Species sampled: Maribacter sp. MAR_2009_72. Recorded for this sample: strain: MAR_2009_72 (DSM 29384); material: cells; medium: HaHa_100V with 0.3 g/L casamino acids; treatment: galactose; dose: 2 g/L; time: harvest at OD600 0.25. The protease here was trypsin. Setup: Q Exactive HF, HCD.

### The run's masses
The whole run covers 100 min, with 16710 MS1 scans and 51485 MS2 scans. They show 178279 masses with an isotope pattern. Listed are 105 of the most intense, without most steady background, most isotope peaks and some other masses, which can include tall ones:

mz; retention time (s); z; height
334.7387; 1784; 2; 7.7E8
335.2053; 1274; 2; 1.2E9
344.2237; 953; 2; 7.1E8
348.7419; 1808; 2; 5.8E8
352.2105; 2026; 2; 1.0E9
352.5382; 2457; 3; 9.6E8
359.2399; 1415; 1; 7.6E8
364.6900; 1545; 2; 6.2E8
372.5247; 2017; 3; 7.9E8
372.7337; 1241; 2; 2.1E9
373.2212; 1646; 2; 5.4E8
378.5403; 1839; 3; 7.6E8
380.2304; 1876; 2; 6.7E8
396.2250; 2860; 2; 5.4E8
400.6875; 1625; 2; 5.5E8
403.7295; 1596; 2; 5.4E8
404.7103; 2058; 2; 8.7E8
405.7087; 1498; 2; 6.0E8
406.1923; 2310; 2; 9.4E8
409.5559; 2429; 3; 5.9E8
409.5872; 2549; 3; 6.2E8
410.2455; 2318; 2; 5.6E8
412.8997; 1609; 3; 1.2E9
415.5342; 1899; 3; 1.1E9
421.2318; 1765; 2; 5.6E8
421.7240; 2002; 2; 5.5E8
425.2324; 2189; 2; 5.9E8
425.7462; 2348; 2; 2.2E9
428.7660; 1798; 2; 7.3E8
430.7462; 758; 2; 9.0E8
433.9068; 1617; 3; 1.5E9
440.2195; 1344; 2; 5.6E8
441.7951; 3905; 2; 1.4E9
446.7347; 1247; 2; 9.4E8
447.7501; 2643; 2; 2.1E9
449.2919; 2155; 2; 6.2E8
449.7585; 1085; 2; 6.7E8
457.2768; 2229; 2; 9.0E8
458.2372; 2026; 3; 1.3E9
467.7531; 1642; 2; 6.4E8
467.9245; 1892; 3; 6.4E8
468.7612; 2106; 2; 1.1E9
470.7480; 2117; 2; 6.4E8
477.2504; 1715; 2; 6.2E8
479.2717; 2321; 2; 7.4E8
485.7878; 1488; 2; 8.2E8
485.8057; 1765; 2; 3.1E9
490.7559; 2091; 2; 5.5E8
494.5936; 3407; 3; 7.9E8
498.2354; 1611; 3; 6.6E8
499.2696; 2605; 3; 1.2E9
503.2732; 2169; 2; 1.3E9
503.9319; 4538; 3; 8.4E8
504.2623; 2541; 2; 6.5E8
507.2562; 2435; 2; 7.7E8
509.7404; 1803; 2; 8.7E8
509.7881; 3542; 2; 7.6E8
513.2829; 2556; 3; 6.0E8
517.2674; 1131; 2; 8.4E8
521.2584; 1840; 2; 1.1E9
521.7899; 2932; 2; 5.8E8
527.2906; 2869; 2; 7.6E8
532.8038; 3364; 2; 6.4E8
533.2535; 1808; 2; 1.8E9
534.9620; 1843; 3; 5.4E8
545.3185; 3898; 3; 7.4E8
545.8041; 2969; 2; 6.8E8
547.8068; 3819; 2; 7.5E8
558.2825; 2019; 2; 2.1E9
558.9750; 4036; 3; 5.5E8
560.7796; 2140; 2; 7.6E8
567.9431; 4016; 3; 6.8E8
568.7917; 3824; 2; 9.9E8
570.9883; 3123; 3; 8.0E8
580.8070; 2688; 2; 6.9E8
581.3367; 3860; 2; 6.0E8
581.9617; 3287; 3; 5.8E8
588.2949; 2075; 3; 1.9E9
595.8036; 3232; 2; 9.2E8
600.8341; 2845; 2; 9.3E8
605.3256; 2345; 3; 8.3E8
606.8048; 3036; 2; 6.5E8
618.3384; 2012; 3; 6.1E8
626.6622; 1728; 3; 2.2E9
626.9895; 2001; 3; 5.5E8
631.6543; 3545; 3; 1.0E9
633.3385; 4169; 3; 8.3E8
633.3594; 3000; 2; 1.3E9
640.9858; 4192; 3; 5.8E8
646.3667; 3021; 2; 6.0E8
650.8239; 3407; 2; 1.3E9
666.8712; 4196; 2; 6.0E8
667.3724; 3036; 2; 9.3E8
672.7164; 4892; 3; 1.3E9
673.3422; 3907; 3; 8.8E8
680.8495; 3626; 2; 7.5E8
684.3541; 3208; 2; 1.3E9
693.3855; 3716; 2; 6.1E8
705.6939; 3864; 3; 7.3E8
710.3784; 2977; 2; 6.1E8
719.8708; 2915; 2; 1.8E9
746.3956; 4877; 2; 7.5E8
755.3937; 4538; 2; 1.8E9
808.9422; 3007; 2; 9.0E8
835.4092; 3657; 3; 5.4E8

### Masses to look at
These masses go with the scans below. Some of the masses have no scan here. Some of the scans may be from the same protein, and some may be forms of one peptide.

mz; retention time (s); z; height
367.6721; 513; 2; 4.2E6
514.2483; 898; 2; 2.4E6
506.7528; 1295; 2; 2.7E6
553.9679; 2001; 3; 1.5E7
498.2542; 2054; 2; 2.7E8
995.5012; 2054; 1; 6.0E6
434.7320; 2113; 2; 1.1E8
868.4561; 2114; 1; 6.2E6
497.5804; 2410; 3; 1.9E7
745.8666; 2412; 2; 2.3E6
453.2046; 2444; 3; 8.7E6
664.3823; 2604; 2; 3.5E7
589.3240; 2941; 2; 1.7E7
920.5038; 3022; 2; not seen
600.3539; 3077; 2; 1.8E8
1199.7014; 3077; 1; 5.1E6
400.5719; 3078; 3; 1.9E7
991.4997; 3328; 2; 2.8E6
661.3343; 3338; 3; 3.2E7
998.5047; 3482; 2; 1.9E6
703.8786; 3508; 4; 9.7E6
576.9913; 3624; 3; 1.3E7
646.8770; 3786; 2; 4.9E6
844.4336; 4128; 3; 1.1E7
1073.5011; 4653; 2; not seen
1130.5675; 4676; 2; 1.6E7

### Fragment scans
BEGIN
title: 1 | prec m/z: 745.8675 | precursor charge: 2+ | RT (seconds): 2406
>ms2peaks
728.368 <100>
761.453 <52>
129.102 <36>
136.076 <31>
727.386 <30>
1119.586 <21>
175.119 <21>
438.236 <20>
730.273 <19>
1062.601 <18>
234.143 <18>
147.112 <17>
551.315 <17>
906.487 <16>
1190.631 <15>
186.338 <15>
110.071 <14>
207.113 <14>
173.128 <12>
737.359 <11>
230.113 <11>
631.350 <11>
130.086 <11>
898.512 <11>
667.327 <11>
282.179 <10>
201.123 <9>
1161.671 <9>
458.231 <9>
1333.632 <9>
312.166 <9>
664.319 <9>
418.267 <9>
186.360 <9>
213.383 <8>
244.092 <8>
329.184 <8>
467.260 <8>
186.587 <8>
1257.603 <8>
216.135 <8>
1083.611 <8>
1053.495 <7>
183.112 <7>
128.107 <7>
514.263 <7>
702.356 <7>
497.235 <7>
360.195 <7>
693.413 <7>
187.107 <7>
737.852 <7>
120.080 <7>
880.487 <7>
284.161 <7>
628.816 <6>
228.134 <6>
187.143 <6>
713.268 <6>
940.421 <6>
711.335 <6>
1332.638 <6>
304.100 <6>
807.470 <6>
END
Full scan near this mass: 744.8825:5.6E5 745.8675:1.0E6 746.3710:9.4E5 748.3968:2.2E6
Marked peaks: y1 +K 147.112, y2 +S 234.143, y4 +GF 438.236, y5 +I 551.315, y7 +PI 761.453, y8 +H 898.512, y11^2+ +DNE 628.816, b6 730.273, b8 +PI 940.421, b9 +I 1053.495, b11 +GF 1257.603, y1-H2O 129.102, y1-NH3 130.086, y2-H2O 216.135, y8-H2O 880.487, a2 207.113, prec-NH3^2+ 737.359, immonium H 110.071, immonium F 120.080, immonium Y 136.076
Best hit: YADNEHPIIGFSK [firm, 99%]
From: Protein-tyrosine-phosphatase (V1I91_09200, A0ABU7ITN7, Maribacter cobaltidurans)

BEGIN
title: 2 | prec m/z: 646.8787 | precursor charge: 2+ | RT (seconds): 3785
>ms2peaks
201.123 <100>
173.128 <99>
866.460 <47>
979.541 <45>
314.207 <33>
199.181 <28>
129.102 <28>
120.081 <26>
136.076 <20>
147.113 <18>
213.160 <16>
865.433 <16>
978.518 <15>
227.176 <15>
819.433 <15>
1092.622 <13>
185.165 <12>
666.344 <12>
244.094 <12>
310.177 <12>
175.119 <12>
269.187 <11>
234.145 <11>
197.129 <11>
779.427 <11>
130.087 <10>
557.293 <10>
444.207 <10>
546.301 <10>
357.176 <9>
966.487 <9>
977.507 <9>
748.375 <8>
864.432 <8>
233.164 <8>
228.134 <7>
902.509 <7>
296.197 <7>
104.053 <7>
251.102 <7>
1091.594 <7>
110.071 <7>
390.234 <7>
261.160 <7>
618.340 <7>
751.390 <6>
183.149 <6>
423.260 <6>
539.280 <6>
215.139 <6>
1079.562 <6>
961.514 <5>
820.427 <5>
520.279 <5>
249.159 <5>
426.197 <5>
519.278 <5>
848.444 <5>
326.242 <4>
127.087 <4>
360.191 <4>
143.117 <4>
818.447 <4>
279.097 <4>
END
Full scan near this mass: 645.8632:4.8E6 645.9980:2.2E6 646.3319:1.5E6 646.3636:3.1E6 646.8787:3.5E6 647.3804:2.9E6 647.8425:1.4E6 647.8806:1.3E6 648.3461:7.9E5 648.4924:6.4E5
Marked peaks: y1 +K 147.113, y2 +Y 310.177, y3 +I 423.260, y5 +NE 666.344, y6 +I 779.427, y7 +S 866.460, y8 +L 979.541, y9 +I 1092.622, b2 +SL 201.123, b3 +I 314.207, y1-H2O 129.102, y1-NH3 130.087, y7-H2O 848.444, b3-H2O 296.197, a2 173.128, int. LI-CO 199.181, int. LI 227.176, int. IN 228.134, int. NE 244.094, int. INE 357.176, int. SINE 444.207, immonium Y 136.076
Best hit: SLILSINEIYK [firm, 99%]

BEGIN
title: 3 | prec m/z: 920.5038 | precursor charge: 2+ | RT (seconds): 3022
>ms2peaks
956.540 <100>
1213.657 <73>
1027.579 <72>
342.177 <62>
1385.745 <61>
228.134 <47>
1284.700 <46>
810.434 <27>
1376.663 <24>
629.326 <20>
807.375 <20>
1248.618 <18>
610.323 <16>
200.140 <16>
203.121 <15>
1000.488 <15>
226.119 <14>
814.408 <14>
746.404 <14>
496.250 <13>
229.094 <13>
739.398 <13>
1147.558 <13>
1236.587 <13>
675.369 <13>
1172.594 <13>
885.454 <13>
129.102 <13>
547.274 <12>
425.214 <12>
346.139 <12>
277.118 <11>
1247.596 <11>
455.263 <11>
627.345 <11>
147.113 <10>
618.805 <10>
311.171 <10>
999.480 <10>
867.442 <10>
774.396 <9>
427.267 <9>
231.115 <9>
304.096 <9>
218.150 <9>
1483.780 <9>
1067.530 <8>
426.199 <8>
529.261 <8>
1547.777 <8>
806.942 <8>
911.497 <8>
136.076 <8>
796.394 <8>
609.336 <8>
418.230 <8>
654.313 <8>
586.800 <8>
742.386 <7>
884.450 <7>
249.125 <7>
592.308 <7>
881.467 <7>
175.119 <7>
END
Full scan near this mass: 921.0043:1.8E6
Marked peaks: y1 +K 147.113, y2 +A 218.150, y4 +EA 418.230, y5 +E 547.274, y6 +K 675.369, y7 +A 746.404, y9 +PL 956.540, y10 +A 1027.579, y11 +W 1213.657, y12 +A 1284.700, y13 +T 1385.745, y15^2+ +NL 806.942, b2 +IN 228.134, b3 +N 342.177, b4 +L 455.263, b6 +TA 627.345, y1-H2O 129.102, y5-H2O 529.261, b6-H2O 609.336, b6-NH3 610.323, b7-NH3 796.394, b8-NH3 867.442, a2 200.140, a4 427.267, prec-H2O^2+ 911.497, int. NN 229.094
Best hit: INNLTAWAPLAKEEAAK [firm, 99%]

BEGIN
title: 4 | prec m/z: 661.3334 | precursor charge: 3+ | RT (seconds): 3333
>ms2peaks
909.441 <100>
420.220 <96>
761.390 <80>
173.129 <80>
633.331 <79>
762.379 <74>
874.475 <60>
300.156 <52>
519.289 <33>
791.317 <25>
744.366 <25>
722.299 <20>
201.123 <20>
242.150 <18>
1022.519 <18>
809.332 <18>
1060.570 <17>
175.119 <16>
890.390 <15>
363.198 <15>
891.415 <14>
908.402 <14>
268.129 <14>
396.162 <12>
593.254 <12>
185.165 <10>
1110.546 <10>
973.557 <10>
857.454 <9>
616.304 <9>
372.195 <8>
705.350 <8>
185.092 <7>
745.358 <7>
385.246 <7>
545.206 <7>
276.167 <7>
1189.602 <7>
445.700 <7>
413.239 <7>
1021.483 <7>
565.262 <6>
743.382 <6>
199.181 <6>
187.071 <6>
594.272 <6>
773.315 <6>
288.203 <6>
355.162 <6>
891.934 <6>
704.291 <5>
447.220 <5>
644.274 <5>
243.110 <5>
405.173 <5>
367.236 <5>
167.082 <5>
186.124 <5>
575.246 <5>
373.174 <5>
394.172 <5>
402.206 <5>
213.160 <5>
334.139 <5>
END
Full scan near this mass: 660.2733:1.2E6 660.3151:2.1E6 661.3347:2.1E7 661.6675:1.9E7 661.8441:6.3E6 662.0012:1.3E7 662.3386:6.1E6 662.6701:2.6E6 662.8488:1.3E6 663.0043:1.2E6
Marked peaks: y1 +R 175.119, y2 +T 276.167, y3 +S 363.198, y4 +G 420.220, y5 +V 519.289, y6 +N 633.331, y7 +Q 761.390, y8 +L 874.475, y10 +SV 1060.570, y13^2+ +GYE 705.350, b2 +SL 201.123, y4-H2O 402.206, y6-NH3 616.304, y7-H2O 743.382, y7-NH3 744.366, y7-H2O^2+ 372.195, y8-NH3 857.454, a2 173.129, int. PS-H2O 167.082, int. PS 185.092, int. VL-CO 185.165, int. VL 213.160, int. LQ 242.150, int. QN 243.110, int. PSTS 373.174, int. PSTSGY 593.254
Best hit: SLPSTSGYESVLQNVGSTR [firm, 99%]

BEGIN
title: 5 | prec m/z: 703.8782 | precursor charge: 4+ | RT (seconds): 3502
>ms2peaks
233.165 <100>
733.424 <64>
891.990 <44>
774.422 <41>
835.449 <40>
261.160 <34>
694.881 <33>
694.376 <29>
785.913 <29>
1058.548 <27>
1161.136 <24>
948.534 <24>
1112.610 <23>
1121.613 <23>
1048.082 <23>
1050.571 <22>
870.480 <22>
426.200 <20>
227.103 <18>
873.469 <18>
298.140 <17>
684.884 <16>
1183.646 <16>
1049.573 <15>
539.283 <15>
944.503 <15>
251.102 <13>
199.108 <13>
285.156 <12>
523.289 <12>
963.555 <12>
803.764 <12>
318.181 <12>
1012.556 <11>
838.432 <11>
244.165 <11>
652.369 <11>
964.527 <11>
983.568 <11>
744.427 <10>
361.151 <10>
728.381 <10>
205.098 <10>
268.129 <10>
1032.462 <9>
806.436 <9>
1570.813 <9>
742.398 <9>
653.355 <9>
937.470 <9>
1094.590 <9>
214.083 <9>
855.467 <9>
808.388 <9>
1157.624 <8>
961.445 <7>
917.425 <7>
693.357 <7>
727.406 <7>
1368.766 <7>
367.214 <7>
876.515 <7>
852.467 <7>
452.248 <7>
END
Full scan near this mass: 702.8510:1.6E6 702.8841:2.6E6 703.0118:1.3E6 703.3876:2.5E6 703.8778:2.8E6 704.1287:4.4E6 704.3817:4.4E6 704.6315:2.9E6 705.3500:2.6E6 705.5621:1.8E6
Marked peaks: y4 452.248, y5 +A 523.289, y7 +PI 733.424, y7^2+ 367.214, y8 +H 870.480, y9 +I 983.568, y10 +E 1112.610, y11 +A 1183.646, y13 +GK 1368.766, y13^2+ 684.884, y14^2+ +D 742.398, y15 +S 1570.813, y15^2+ 785.913, y16^2+ +V 835.449, y17^2+ +I 891.990, y18^2+ +L 948.534, y19^2+ +Q 1012.556, y20^2+ +A 1048.082, y22^2+ +PE 1161.136, y22^3+ 774.422, b2 +IF 261.160, b3 +G 318.181, y8-H2O 852.467, y10-H2O 1094.590, a2 233.165, int. PE-CO 199.108, int. FG 205.098, int. PE 227.103, int. PEA 298.140, int. PEAQ 426.200, int. PEAQL 539.283, int. PEAQLI 652.369
Best hit: IFGSSPEAQLIVSDGKAEIHPIAGTFK [firm, 99%]

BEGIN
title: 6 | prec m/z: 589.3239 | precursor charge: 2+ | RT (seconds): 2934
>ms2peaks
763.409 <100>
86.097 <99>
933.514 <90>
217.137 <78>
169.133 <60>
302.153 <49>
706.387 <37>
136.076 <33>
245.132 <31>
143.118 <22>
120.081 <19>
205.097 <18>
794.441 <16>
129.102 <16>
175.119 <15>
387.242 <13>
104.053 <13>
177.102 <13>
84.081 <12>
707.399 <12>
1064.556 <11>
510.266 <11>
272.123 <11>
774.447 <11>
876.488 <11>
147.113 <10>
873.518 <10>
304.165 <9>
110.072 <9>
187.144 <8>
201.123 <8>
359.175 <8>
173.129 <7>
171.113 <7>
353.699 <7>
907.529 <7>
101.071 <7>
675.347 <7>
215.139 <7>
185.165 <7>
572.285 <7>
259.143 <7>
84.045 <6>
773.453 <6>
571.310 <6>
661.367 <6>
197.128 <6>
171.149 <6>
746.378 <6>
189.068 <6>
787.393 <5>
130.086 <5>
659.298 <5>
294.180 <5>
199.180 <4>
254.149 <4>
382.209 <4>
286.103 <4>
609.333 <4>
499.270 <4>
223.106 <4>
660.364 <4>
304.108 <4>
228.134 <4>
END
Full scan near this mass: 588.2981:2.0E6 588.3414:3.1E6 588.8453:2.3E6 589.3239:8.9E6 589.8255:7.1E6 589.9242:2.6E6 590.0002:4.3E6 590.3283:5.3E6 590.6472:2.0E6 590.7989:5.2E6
Marked peaks: y1 +R 175.119, y4 +YAT 510.266, y5 +V 609.333, y6 +P 706.387, y6^2+ 353.699, y7 +G 763.409, y7^2+ 382.209, y8 +I 876.488, y9 +G 933.514, y10 +M 1064.556, b2 +IM 245.132, b3 +G 302.153, y2-NH3 259.143, y7-NH3 746.378, a2 217.137, int. GI-CO 143.118, int. PV-CO 169.133, int. GI 171.113, int. MG 189.068, int. PV 197.128, int. GIG 228.134, int. GPV 254.149, int. MGIG 359.175, immonium L/I 86.097, immonium M 104.053, immonium Y 136.076
Best hit: IMGIGPVYATR [firm, 99%]
From: Beta-ketoadipyl-CoA thiolase (pcaF, A0A223V9N6, Maribacter cobaltidurans)

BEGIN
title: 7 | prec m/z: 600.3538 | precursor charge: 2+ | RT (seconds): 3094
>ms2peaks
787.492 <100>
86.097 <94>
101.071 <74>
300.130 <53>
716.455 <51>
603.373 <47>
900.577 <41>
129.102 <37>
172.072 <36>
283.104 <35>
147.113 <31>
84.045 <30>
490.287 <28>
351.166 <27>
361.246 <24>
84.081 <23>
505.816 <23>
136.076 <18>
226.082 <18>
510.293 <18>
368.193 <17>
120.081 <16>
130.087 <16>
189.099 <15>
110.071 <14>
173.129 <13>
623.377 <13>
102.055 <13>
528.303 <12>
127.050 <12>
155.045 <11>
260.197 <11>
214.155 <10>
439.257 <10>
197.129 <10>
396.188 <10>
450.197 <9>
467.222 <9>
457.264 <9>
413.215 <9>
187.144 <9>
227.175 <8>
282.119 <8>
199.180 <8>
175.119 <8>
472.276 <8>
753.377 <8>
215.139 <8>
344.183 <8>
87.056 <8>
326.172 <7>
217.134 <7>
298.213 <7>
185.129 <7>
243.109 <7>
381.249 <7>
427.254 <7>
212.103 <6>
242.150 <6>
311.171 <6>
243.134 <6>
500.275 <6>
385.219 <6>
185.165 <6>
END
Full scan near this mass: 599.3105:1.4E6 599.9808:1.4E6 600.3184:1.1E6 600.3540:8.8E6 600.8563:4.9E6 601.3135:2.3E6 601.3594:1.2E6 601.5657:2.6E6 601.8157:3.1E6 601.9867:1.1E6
Marked peaks: y1 +K 147.113, y2 +I 260.197, y3 +T 361.246, y4 +E 490.287, y5 +I 603.373, y6 +I 716.455, y7 +A 787.492, y8 +L 900.577, b2 +GN 172.072, b3 +Q 300.130, b4 +L 413.215, y1-H2O 129.102, y1-NH3 130.087, y4-H2O 472.276, y9-H2O^2+ 505.816, b2-NH3 155.045, b3-H2O 282.119, b3-NH3 283.104, b4-NH3 396.188, b5-NH3 467.222, a4 385.219, int. LA 185.129, int. TI-CO 187.144, int. TI-H2O 197.129, int. II-CO 199.180, int. QL-CO 214.155, int. TI 215.139, int. II 227.175, int. QL 242.150, int. NQ 243.109, int. IE 243.134, int. LAI 298.213, int. IET-H2O 326.172, int. IET 344.183, int. AIIE 427.254, int. IIET 457.264, immonium E-H2O 84.045, immonium K-NH3 84.081, immonium L/I 86.097, immonium N 87.056, immonium Q 101.071, immonium E 102.055
Best hit: GNQLAIIETIK [firm, 99%]

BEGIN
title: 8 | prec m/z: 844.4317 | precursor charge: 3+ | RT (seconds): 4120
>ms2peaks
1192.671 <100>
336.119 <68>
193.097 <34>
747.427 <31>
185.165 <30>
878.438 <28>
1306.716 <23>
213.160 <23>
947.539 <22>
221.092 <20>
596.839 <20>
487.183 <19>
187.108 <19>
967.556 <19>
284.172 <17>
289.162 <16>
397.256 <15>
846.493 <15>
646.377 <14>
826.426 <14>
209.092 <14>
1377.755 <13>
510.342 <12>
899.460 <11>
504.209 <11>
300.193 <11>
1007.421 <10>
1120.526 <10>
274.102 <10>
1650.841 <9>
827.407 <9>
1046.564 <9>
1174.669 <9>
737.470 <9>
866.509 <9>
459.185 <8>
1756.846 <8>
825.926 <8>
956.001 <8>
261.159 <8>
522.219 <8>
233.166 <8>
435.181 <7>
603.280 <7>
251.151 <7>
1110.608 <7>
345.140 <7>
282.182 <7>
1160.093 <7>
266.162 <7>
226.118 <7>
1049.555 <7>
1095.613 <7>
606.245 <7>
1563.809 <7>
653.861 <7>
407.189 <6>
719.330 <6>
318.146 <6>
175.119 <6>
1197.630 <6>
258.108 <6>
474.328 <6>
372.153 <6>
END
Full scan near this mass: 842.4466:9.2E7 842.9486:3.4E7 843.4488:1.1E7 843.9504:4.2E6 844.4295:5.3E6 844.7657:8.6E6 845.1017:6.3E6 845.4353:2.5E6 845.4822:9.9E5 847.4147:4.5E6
Marked peaks: y2 +HK 284.172, y3 +L 397.256, y4 +I 510.342, y6 +NI 737.470, y7 +E 866.509, y8 +T 967.556, y9 +Q 1095.613, y10 +P 1192.671, y10^2+ 596.839, y11 +N 1306.716, y11^2+ 653.861, y12 +A 1377.755, y14 +GE 1563.809, y15 +S 1650.841, y15^2+ 825.926, y16^2+ +F 899.460, y17^2+ +L 956.001, b2 +GY 221.092, b3 +D 336.119, b5 +VS 522.219, y2-H2O 266.162, y10-H2O 1174.669, b5-H2O 504.209, b6-H2O 603.280, a2 193.097, int. VL-CO 185.165, int. VS 187.108, int. VL 213.160, int. PQ 226.118, int. LF-CO 233.166, int. LH 251.151, int. GEA 258.108, int. LF 261.159, int. SGE 274.102, int. SVL-H2O 282.182, int. SVL 300.193, int. TEN 345.140, int. GEAN 372.153, y15^2+ isotope 826.426
Best hit: GYDVSVLFSGEANPQTENIILHK [firm, 99%]

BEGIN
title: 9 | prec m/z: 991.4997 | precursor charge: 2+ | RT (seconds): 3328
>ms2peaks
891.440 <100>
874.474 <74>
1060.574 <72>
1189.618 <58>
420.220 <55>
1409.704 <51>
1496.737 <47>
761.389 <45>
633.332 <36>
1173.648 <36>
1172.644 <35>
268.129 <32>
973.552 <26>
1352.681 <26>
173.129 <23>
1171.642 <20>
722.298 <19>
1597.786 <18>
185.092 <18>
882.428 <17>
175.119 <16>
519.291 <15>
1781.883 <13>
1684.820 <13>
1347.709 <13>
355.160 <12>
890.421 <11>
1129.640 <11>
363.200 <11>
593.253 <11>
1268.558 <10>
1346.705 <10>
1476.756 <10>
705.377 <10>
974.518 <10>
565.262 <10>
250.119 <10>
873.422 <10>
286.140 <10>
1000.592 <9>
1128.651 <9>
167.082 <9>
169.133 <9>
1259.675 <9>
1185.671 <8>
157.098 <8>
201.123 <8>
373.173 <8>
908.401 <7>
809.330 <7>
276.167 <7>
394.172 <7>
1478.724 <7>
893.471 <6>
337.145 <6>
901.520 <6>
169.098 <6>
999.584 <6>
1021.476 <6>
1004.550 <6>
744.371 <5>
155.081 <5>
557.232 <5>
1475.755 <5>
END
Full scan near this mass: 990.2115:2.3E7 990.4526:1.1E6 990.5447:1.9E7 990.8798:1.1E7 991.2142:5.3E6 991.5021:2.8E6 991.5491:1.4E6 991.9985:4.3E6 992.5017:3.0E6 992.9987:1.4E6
The same neutral mass as scan 4, in a different charge state and at about the same time. The peaks in common include that scan's y2, y3, y4, y5, y6, y7, y8 and y10.
Marked peaks: y1 +R 175.119, y2 +T 276.167, y3 +S 363.200, y4 +G 420.220, y5 +V 519.291, y6 +N 633.332, y7 +Q 761.389, y8 +L 874.474, y9 +V 973.552, y10 +S 1060.574, y11 +E 1189.618, y12 +Y 1352.681, y13 +G 1409.704, y14 +S 1496.737, y15 +T 1597.786, y16 +S 1684.820, y17 +P 1781.883, y17^2+ 891.440, b2 +SL 201.123, y7-NH3 744.371, y14-H2O 1478.724, y17-H2O^2+ 882.428, a2 173.129, int. VG 157.098, int. PS-H2O 167.082, int. PS 185.092, int. PST-H2O 268.129, int. PST 286.140, int. PSTS 373.173
Best hit: SLPSTSGYESVLQNVGSTR [firm, 99%]

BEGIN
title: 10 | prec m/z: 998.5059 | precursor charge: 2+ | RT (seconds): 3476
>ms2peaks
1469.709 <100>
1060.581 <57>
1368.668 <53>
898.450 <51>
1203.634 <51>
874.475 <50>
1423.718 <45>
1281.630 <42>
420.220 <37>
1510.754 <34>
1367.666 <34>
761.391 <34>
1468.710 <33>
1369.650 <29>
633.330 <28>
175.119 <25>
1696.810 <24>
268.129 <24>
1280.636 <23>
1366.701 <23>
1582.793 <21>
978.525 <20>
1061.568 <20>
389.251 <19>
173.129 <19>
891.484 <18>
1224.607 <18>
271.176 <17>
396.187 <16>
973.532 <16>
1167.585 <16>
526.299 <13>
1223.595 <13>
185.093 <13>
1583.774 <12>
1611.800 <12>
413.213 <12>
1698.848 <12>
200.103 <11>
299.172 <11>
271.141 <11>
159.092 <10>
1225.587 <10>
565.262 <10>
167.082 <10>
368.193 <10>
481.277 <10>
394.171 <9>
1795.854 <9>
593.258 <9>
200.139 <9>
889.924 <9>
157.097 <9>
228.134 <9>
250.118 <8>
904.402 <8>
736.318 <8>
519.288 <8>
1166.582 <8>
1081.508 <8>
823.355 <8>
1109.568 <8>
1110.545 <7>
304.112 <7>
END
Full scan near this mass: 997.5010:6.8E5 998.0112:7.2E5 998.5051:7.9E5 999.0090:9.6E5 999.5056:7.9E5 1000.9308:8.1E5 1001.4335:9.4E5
Compared with scan 9, the neutral mass is about 14.01 Da heavier. The peaks in common include scan 9's y1, y4, y5, y6, y7, y8, y9 and y10. Moved by the same mass: scan 9's y11 to 1203.634, y12 to 1366.701, y13 to 1423.718, y14 to 1510.754, y15 to 1611.800.
Marked peaks: y1 +R 175.119, y4 +GST 420.220, y5 +V 519.288, y6 +N 633.330, y7 +Q 761.391, y8 +L 874.475, y9 +V 973.532, y10 +S 1060.581, y11 +E(me) 1203.634, y12 +Y 1366.701, y13 +G 1423.718, y14 +S 1510.754, y15 +T 1611.800, y16 +S 1698.848, y17^2+ +P 898.450, y17-NH3^2+ 889.924, a2 173.129, int. NVG 271.141, int. PSTSGY 593.258
Best hit: SLPSTSGYE(me)SVLQNVGSTR [good, 90%]

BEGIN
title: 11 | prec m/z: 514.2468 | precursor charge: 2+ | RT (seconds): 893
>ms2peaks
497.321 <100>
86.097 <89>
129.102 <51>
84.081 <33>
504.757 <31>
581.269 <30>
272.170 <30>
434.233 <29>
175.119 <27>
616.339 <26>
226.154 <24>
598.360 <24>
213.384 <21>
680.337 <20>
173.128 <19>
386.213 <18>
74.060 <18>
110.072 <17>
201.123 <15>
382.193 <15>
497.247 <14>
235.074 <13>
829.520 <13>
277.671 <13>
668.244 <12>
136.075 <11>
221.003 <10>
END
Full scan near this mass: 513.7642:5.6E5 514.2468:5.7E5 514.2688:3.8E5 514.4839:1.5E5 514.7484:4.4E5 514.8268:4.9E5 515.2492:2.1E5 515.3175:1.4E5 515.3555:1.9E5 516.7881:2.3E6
Marked peaks: y1 +R 175.119, y4 +TGT 434.233, y5 +M(ox) 581.269, y6 +V 680.337, b2 +IS 201.123, y6-CH4SO 616.339, a2 173.128, immonium T 74.060, immonium L/I 86.097
Best hit: ISM(ox)VM(ox)TGTR [good, 90%]
From: Bifunctional purine biosynthesis protein PurH (purH, A0A223V6B5, Maribacter cobaltidurans)

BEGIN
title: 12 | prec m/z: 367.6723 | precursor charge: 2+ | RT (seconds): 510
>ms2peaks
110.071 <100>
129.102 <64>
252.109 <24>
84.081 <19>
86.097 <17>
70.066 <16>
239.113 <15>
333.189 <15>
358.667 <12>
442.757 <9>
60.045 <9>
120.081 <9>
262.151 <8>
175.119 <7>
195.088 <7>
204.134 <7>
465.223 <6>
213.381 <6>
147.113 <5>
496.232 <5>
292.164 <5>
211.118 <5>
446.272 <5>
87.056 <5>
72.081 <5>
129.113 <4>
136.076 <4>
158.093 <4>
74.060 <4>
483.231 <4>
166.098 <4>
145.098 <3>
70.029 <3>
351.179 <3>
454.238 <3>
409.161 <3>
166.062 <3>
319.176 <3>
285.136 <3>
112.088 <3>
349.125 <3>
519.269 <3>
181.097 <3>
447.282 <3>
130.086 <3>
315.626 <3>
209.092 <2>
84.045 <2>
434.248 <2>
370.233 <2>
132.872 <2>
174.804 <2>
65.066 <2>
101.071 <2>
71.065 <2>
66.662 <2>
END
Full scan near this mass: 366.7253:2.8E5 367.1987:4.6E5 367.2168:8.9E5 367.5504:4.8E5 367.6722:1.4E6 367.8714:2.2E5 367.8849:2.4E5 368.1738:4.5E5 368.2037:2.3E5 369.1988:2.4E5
Marked peaks: nothing assigned
Best hit: no confident match

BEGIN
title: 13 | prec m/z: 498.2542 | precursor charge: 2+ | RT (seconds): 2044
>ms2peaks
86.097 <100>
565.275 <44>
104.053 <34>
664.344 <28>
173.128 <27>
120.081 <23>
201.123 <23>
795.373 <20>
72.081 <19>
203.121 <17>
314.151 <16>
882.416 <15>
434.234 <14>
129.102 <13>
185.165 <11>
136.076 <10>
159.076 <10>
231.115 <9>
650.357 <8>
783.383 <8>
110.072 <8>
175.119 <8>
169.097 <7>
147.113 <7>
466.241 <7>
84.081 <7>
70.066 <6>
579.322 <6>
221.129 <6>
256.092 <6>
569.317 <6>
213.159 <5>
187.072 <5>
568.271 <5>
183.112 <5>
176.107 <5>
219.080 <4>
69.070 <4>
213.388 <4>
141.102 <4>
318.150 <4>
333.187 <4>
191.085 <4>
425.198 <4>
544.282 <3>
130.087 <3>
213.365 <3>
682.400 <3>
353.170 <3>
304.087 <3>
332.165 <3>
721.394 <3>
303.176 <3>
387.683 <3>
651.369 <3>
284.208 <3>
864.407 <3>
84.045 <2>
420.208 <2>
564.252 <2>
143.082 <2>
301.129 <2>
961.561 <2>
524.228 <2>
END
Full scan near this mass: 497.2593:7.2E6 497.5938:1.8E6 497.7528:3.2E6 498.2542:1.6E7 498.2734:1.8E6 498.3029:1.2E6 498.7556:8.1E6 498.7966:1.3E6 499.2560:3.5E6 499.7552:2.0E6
Compared with scan 11, this peptide measures about 31.99 Da lighter. The peaks in common include scan 11's b2, y1 and y4.
Marked peaks: y1 +R 175.119, y3 +GT 333.187, y4 +T 434.234, y5 +M 565.275, y6 +V 664.344, y8 +SM 882.416, b2 +IS 201.123, b3 +M 332.165, y8-H2O 864.407, b2-H2O 183.112, b3-H2O 314.151, a2 173.128, int. TG 159.076, int. SM-CO 191.085, int. MV-CO 203.121, int. SM 219.080, int. MV 231.115, int. SMV 318.150, immonium V 72.081, immonium L/I 86.097, immonium M 104.053
Best hit: ISMVMTGTR [firm, 99%]
From: Bifunctional purine biosynthesis protein PurH (purH, A0A223V6B5, Maribacter cobaltidurans)
Likely interfering peptide: DASAAIYGAR (2+, m/z 497.75): b2 187.072, y3 303.176, y4 466.241, y5 579.322, y6 650.357, y7 721.394

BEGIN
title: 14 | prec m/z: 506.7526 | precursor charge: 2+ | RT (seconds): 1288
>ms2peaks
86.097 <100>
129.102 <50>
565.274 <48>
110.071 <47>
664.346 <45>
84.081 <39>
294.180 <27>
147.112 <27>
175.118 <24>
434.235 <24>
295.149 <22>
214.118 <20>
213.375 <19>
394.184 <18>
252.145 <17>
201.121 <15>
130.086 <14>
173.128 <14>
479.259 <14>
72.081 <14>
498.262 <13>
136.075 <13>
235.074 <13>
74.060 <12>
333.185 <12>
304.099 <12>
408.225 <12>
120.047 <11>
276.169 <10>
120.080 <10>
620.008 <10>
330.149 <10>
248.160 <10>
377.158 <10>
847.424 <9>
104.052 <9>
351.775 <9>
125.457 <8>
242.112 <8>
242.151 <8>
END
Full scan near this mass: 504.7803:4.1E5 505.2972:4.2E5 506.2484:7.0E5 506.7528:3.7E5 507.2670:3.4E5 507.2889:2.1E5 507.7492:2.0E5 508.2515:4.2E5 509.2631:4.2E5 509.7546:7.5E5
Marked peaks: y1 +R 175.118, y2 +T 276.169, y3 +G 333.185, y4 +T 434.235, y5 +M 565.274, y6 +V 664.346, b2 +IS 201.121, b3-H2O 330.149, a2 173.128, int. SM(ox) 235.074, immonium V 72.081, immonium T 74.060, immonium L/I 86.097, immonium M 104.052
Best hit: ISM(ox)VMTGTR with an M+1 precursor [firm, 99%]
From: Bifunctional purine biosynthesis protein PurH (purH, A0A223V6B5, Maribacter cobaltidurans)

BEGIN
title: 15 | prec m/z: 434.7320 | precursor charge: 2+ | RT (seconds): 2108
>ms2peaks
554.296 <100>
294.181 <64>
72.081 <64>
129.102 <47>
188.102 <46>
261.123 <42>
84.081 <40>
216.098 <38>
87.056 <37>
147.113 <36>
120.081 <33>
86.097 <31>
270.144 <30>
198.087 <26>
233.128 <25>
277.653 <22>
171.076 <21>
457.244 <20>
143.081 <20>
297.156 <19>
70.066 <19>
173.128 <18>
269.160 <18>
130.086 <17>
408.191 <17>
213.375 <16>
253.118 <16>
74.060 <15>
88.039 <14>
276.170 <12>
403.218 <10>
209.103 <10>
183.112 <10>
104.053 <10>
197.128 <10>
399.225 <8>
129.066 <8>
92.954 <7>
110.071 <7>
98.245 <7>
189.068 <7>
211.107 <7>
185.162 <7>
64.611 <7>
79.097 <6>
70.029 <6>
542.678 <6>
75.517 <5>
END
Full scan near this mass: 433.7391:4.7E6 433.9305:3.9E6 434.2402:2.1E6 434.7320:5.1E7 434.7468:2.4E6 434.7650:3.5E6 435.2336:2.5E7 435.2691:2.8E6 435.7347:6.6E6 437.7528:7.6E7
Marked peaks: y1 +K 147.113, y2 +F 294.181, y3 +Y 457.244, y4 +P 554.296, y4^2+ 277.653, b2 +NT 216.098, y1-H2O 129.102, y1-NH3 130.086, y2-H2O 276.170, b2-H2O 198.087, b3-H2O 297.156, a1 87.056, a2 188.102, int. VP 197.128, int. PY-CO 233.128, int. PY 261.123, int. PYF 408.191, immonium P 70.066, immonium V 72.081, immonium T 74.060, immonium K-NH3 84.081, immonium F 120.081
Best hit: NTVPYFK [good, 85%] or another sequence or form [speculative, 15%]

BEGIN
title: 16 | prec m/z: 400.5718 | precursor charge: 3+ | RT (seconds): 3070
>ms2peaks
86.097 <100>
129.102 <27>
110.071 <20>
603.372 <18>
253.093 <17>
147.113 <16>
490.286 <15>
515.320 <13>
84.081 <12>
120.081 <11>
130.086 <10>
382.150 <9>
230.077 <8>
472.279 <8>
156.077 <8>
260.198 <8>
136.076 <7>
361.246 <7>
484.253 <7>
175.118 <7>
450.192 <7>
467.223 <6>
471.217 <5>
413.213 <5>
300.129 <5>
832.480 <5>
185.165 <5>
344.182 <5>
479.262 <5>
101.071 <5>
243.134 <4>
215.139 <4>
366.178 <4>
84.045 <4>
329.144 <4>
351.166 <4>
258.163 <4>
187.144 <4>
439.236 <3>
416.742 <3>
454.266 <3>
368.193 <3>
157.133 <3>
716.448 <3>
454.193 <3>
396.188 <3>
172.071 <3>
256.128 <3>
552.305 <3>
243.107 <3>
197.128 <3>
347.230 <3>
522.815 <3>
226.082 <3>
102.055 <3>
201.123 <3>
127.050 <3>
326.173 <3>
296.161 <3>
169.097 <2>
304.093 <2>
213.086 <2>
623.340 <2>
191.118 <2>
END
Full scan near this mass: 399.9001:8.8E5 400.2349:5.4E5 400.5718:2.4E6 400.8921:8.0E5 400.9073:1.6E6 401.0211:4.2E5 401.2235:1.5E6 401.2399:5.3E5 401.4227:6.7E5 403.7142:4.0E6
Same neutral mass as scan 7, at another charge and at about the same time. The peaks in common include scan 7's b3, b4, y1, y2, y3, y4, y5 and y6.
Marked peaks: y1 +K 147.113, y2 +I 260.198, y3 +T 361.246, y4 +E 490.286, y5 +I 603.372, y6 +I 716.448, b2 +GN 172.071, b3 +Q 300.129, b4 +L 413.213, b5 +A 484.253, y1-H2O 129.102, y1-NH3 130.086, y4-H2O 472.279, b4-NH3 396.188, b5-NH3 467.223, int. TI-CO 187.144, int. TI-H2O 197.128, int. TI 215.139, int. NQ 243.107, int. IE 243.134, int. IET-H2O 326.173, int. IET 344.182, immonium E-H2O 84.045, immonium K-NH3 84.081, immonium L/I 86.097, immonium Q 101.071, immonium E 102.055
Best hit: GNQLAIIETIK [firm, 99%]
Likely interfering peptide: DNVAAIVPASLK (3+, m/z 399.90): b2 230.077, b3 329.144, y3 347.230, b5 471.217, y5 515.320

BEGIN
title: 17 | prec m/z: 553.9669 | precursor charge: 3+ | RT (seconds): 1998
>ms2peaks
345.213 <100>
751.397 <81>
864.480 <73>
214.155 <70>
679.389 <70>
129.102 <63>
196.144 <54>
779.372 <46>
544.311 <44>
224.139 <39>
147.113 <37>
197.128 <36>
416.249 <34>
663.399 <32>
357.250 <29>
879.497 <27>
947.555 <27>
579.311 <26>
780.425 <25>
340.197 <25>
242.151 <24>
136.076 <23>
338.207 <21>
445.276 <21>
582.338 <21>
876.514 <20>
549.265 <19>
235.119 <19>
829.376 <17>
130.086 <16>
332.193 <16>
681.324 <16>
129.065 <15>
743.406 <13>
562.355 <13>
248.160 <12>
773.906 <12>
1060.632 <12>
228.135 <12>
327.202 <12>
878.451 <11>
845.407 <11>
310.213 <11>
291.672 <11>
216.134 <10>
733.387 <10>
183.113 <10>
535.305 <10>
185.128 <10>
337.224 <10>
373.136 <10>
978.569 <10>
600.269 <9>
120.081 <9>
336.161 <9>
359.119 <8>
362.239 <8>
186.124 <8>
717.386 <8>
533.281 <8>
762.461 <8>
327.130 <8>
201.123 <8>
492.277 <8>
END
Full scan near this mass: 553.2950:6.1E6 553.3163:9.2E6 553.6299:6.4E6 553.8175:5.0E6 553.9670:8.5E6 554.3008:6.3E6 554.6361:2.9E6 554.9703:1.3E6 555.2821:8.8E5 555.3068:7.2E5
Marked peaks: y1 +K 147.113, y3 +SK 362.239, y5 +TV 562.355, y6 +T 663.399, y7 +V 762.461, y8 +N 876.514, y9 +A 947.555, y10 +L 1060.632, y14^2+ 773.906, b2 +IN 228.135, b5 +DEQ 600.269, y1-H2O 129.102, y1-NH3 130.086, y3-NH3 345.213, int. NDE 359.119, int. DEQ 373.136
Best hit: INDEQLANVTTVSKK [firm, 99%]
Likely interfering peptide: QIIATYAPTK (2+, m/z 553.32): b2 242.151, y2 248.160, y4 416.249, y5 579.311, y7 751.397, y8 864.480

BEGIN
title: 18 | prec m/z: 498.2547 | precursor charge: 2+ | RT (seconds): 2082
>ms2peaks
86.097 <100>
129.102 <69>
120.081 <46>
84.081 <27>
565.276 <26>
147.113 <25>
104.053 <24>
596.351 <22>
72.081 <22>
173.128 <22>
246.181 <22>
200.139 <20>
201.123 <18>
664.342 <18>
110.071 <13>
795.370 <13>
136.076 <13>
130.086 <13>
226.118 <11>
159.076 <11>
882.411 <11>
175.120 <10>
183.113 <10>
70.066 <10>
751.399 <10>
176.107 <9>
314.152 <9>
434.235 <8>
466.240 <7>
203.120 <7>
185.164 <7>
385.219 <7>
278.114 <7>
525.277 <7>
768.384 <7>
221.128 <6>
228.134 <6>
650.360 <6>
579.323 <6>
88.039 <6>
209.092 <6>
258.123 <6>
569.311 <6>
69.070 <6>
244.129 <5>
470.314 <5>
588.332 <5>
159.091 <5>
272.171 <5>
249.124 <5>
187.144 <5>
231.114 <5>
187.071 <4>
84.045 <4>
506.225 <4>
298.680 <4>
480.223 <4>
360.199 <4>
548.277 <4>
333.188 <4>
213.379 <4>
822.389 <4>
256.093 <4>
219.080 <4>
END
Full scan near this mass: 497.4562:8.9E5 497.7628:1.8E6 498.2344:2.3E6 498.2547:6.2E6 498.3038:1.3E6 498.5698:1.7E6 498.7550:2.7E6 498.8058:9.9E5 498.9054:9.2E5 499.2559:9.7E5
The same precursor as scan 13. The peaks in common include that scan's b2, y1, y3, y4, y5, y6 and y8.
Marked peaks: y1 +R 175.120, y3 +GT 333.188, y4 +T 434.235, y5 +M 565.276, y6 +V 664.342, y7 +M 795.370, y8 +S 882.411, b2 +IS 201.123, b2-H2O 183.113, b3-H2O 314.152, a2 173.128, immonium V 72.081, immonium L/I 86.097, immonium M 104.053
Best hit: ISMVMTGTR [firm, 99%]
From: Bifunctional purine biosynthesis protein PurH (purH, A0A223V6B5, Maribacter cobaltidurans)

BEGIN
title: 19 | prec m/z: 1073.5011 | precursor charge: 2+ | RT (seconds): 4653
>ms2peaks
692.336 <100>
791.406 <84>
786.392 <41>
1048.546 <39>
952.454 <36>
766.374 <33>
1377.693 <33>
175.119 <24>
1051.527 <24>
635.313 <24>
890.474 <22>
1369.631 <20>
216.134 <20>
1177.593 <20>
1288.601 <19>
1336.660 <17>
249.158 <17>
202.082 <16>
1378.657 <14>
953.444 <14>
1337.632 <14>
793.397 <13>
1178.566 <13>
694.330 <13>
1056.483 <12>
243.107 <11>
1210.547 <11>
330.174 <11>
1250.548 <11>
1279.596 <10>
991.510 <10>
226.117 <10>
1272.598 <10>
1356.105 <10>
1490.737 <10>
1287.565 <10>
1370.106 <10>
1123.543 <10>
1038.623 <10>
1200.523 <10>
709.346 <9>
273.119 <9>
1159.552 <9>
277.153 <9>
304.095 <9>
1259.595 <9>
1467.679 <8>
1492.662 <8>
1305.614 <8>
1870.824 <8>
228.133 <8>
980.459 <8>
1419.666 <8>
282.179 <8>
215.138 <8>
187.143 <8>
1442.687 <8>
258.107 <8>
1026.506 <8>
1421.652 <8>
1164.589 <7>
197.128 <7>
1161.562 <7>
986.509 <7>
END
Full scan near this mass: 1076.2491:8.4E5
Marked peaks: y6 709.346, y7 +G 766.374, y8 +W 952.454, y9 +V 1051.527, y10 +I 1164.589, y12 +GD 1336.660, y13 +M 1467.679, b2 +IY 277.153, y5-NH3 635.313, y6-NH3 692.336, a2 249.158, int. GGL 228.133, int. DMG 304.095
Best hit: IYTGEDMGDIVWGGLDNYK [good, 90%]

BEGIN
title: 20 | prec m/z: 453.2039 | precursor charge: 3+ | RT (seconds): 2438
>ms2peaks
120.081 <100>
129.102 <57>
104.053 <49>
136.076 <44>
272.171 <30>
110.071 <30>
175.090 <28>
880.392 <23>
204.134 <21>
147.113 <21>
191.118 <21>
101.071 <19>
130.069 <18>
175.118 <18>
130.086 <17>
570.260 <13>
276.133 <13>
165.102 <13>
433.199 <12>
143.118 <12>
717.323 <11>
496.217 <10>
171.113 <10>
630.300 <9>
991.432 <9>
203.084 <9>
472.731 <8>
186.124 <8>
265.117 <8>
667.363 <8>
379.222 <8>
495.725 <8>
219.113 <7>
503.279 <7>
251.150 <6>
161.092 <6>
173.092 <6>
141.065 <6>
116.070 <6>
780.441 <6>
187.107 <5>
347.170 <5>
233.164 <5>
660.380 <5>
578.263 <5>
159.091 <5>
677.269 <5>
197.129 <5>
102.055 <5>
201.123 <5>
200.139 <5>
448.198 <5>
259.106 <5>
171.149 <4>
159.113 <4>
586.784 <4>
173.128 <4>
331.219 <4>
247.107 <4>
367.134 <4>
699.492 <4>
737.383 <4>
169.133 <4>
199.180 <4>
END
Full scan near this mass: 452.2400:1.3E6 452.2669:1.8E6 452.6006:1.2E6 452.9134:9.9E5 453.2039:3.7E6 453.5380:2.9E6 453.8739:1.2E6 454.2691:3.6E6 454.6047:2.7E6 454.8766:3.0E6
Marked peaks: y1 +K 147.113, y2 +G 204.134, y4 +ND 433.199, y5 +H 570.260, y6 +F 717.323, y7 +Y 880.392, y9^2+ +FQ 578.263, b2 +MA 203.084, y1-H2O 129.102, y1-NH3 130.086, y2-H2O 186.124, y2-NH3 187.107, y8-NH3 991.432, y8-H2O^2+ 495.725, y8-NH3^2+ 496.217, a2 175.090, int. AF-CO 191.118, int. AF 219.113, int. FQ 276.133, int. AFQ 347.170, int. HND 367.134, int. YFH 448.198, immonium Q 101.071, immonium M 104.053, immonium H 110.071, immonium F 120.081, immonium Y 136.076
Best hit: MAFQYFHNDGK [firm, 99%]

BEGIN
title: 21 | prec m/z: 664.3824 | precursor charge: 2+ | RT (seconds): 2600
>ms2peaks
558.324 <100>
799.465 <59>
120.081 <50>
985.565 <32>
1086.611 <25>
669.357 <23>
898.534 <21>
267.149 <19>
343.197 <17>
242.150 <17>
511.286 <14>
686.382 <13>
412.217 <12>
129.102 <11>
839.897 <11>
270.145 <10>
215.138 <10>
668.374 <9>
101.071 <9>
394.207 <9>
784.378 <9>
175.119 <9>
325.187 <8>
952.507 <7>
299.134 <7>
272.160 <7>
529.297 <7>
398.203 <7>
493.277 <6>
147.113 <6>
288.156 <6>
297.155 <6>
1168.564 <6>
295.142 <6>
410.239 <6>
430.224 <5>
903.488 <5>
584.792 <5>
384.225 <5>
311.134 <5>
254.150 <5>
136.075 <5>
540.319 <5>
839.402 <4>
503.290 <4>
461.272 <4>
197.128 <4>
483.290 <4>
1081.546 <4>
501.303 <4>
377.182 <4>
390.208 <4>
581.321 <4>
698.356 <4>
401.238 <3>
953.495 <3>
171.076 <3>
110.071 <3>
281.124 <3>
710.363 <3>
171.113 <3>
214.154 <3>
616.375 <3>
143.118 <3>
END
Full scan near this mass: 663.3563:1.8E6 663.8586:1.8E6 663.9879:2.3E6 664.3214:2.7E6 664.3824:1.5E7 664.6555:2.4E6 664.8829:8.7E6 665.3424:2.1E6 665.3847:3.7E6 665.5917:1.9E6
Marked peaks: y1 +K 147.113, y5 461.272, y6 +P 558.324, y7 +Q 686.382, y8 +I 799.465, y9 +V 898.534, y10 +S 985.565, y11 +T 1086.611, b3 +AGI 242.150, b4 +T 343.197, b6 +SV 529.297, y1-H2O 129.102, y7-H2O 668.374, y7-NH3 669.357, b4-H2O 325.187, b5-H2O 412.217, b6-H2O 511.286, a2 101.071, a3 214.154, a6 501.303, int. GI-CO 143.118, int. GI 171.113, int. IT-H2O 197.128, int. IT 215.138, int. GIT-H2O 254.150, int. TSV-H2O 270.145, int. GIT 272.160, int. TSV 288.156, int. PGGS 299.134, int. ITSV 401.238
Best hit: AGITSVIQPGGSIK [firm, 99%]
From: Bifunctional purine biosynthesis protein PurH (purH, A0A223V6B5, Maribacter cobaltidurans)
Likely interfering peptide: FFQGDNLSEGGKEFMKR (3+, m/z 663.99): y1 175.119, b2 295.142, y4 581.321, y5 710.363, y8 952.507, y9 1081.546

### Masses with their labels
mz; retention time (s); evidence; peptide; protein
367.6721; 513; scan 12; not assigned; -
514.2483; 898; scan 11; ISM(ox)VM(ox)TGTR; purH
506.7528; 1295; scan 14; ISM(ox)VMTGTR with an M+1 precursor; purH
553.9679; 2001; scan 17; INDEQLANVTTVSKK; -
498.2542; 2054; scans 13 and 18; ISMVMTGTR; purH
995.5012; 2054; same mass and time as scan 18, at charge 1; ISMVMTGTR; purH
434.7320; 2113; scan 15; NTVPYFK; -
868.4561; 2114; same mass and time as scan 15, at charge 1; NTVPYFK; -
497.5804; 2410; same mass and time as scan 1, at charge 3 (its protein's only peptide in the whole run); YADNEHPIIGFSK; Protein-tyrosine-phosphatase (A0ABU7ITN7) (rests on one peptide)
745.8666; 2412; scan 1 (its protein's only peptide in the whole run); YADNEHPIIGFSK; Protein-tyrosine-phosphatase (A0ABU7ITN7) (rests on one peptide)
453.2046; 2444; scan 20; MAFQYFHNDGK; -
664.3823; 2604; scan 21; AGITSVIQPGGSIK; purH
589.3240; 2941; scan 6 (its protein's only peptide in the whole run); IMGIGPVYATR; pcaF (rests on one peptide)
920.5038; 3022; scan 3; INNLTAWAPLAKEEAAK; -
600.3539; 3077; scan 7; GNQLAIIETIK; -
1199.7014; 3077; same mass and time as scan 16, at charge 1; GNQLAIIETIK; -
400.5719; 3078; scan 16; GNQLAIIETIK; -
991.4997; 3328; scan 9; SLPSTSGYESVLQNVGSTR; -
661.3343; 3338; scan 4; SLPSTSGYESVLQNVGSTR; -
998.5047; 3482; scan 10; SLPSTSGYE(me)SVLQNVGSTR; -
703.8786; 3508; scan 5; IFGSSPEAQLIVSDGKAEIHPIAGTFK; -
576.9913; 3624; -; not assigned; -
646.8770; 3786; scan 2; SLILSINEIYK; -
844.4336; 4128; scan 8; GYDVSVLFSGEANPQTENIILHK; -
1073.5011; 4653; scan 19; IYTGEDMGDIVWGGLDNYK; -
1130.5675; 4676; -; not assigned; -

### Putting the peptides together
- Scans 11, 13, 14, 18 and 21: 2 peptides of Bifunctional purine biosynthesis protein PurH (purH, A0A223V6B5, Maribacter cobaltidurans). These scans cover residues 472-485 and 498-506 of its 510 residues.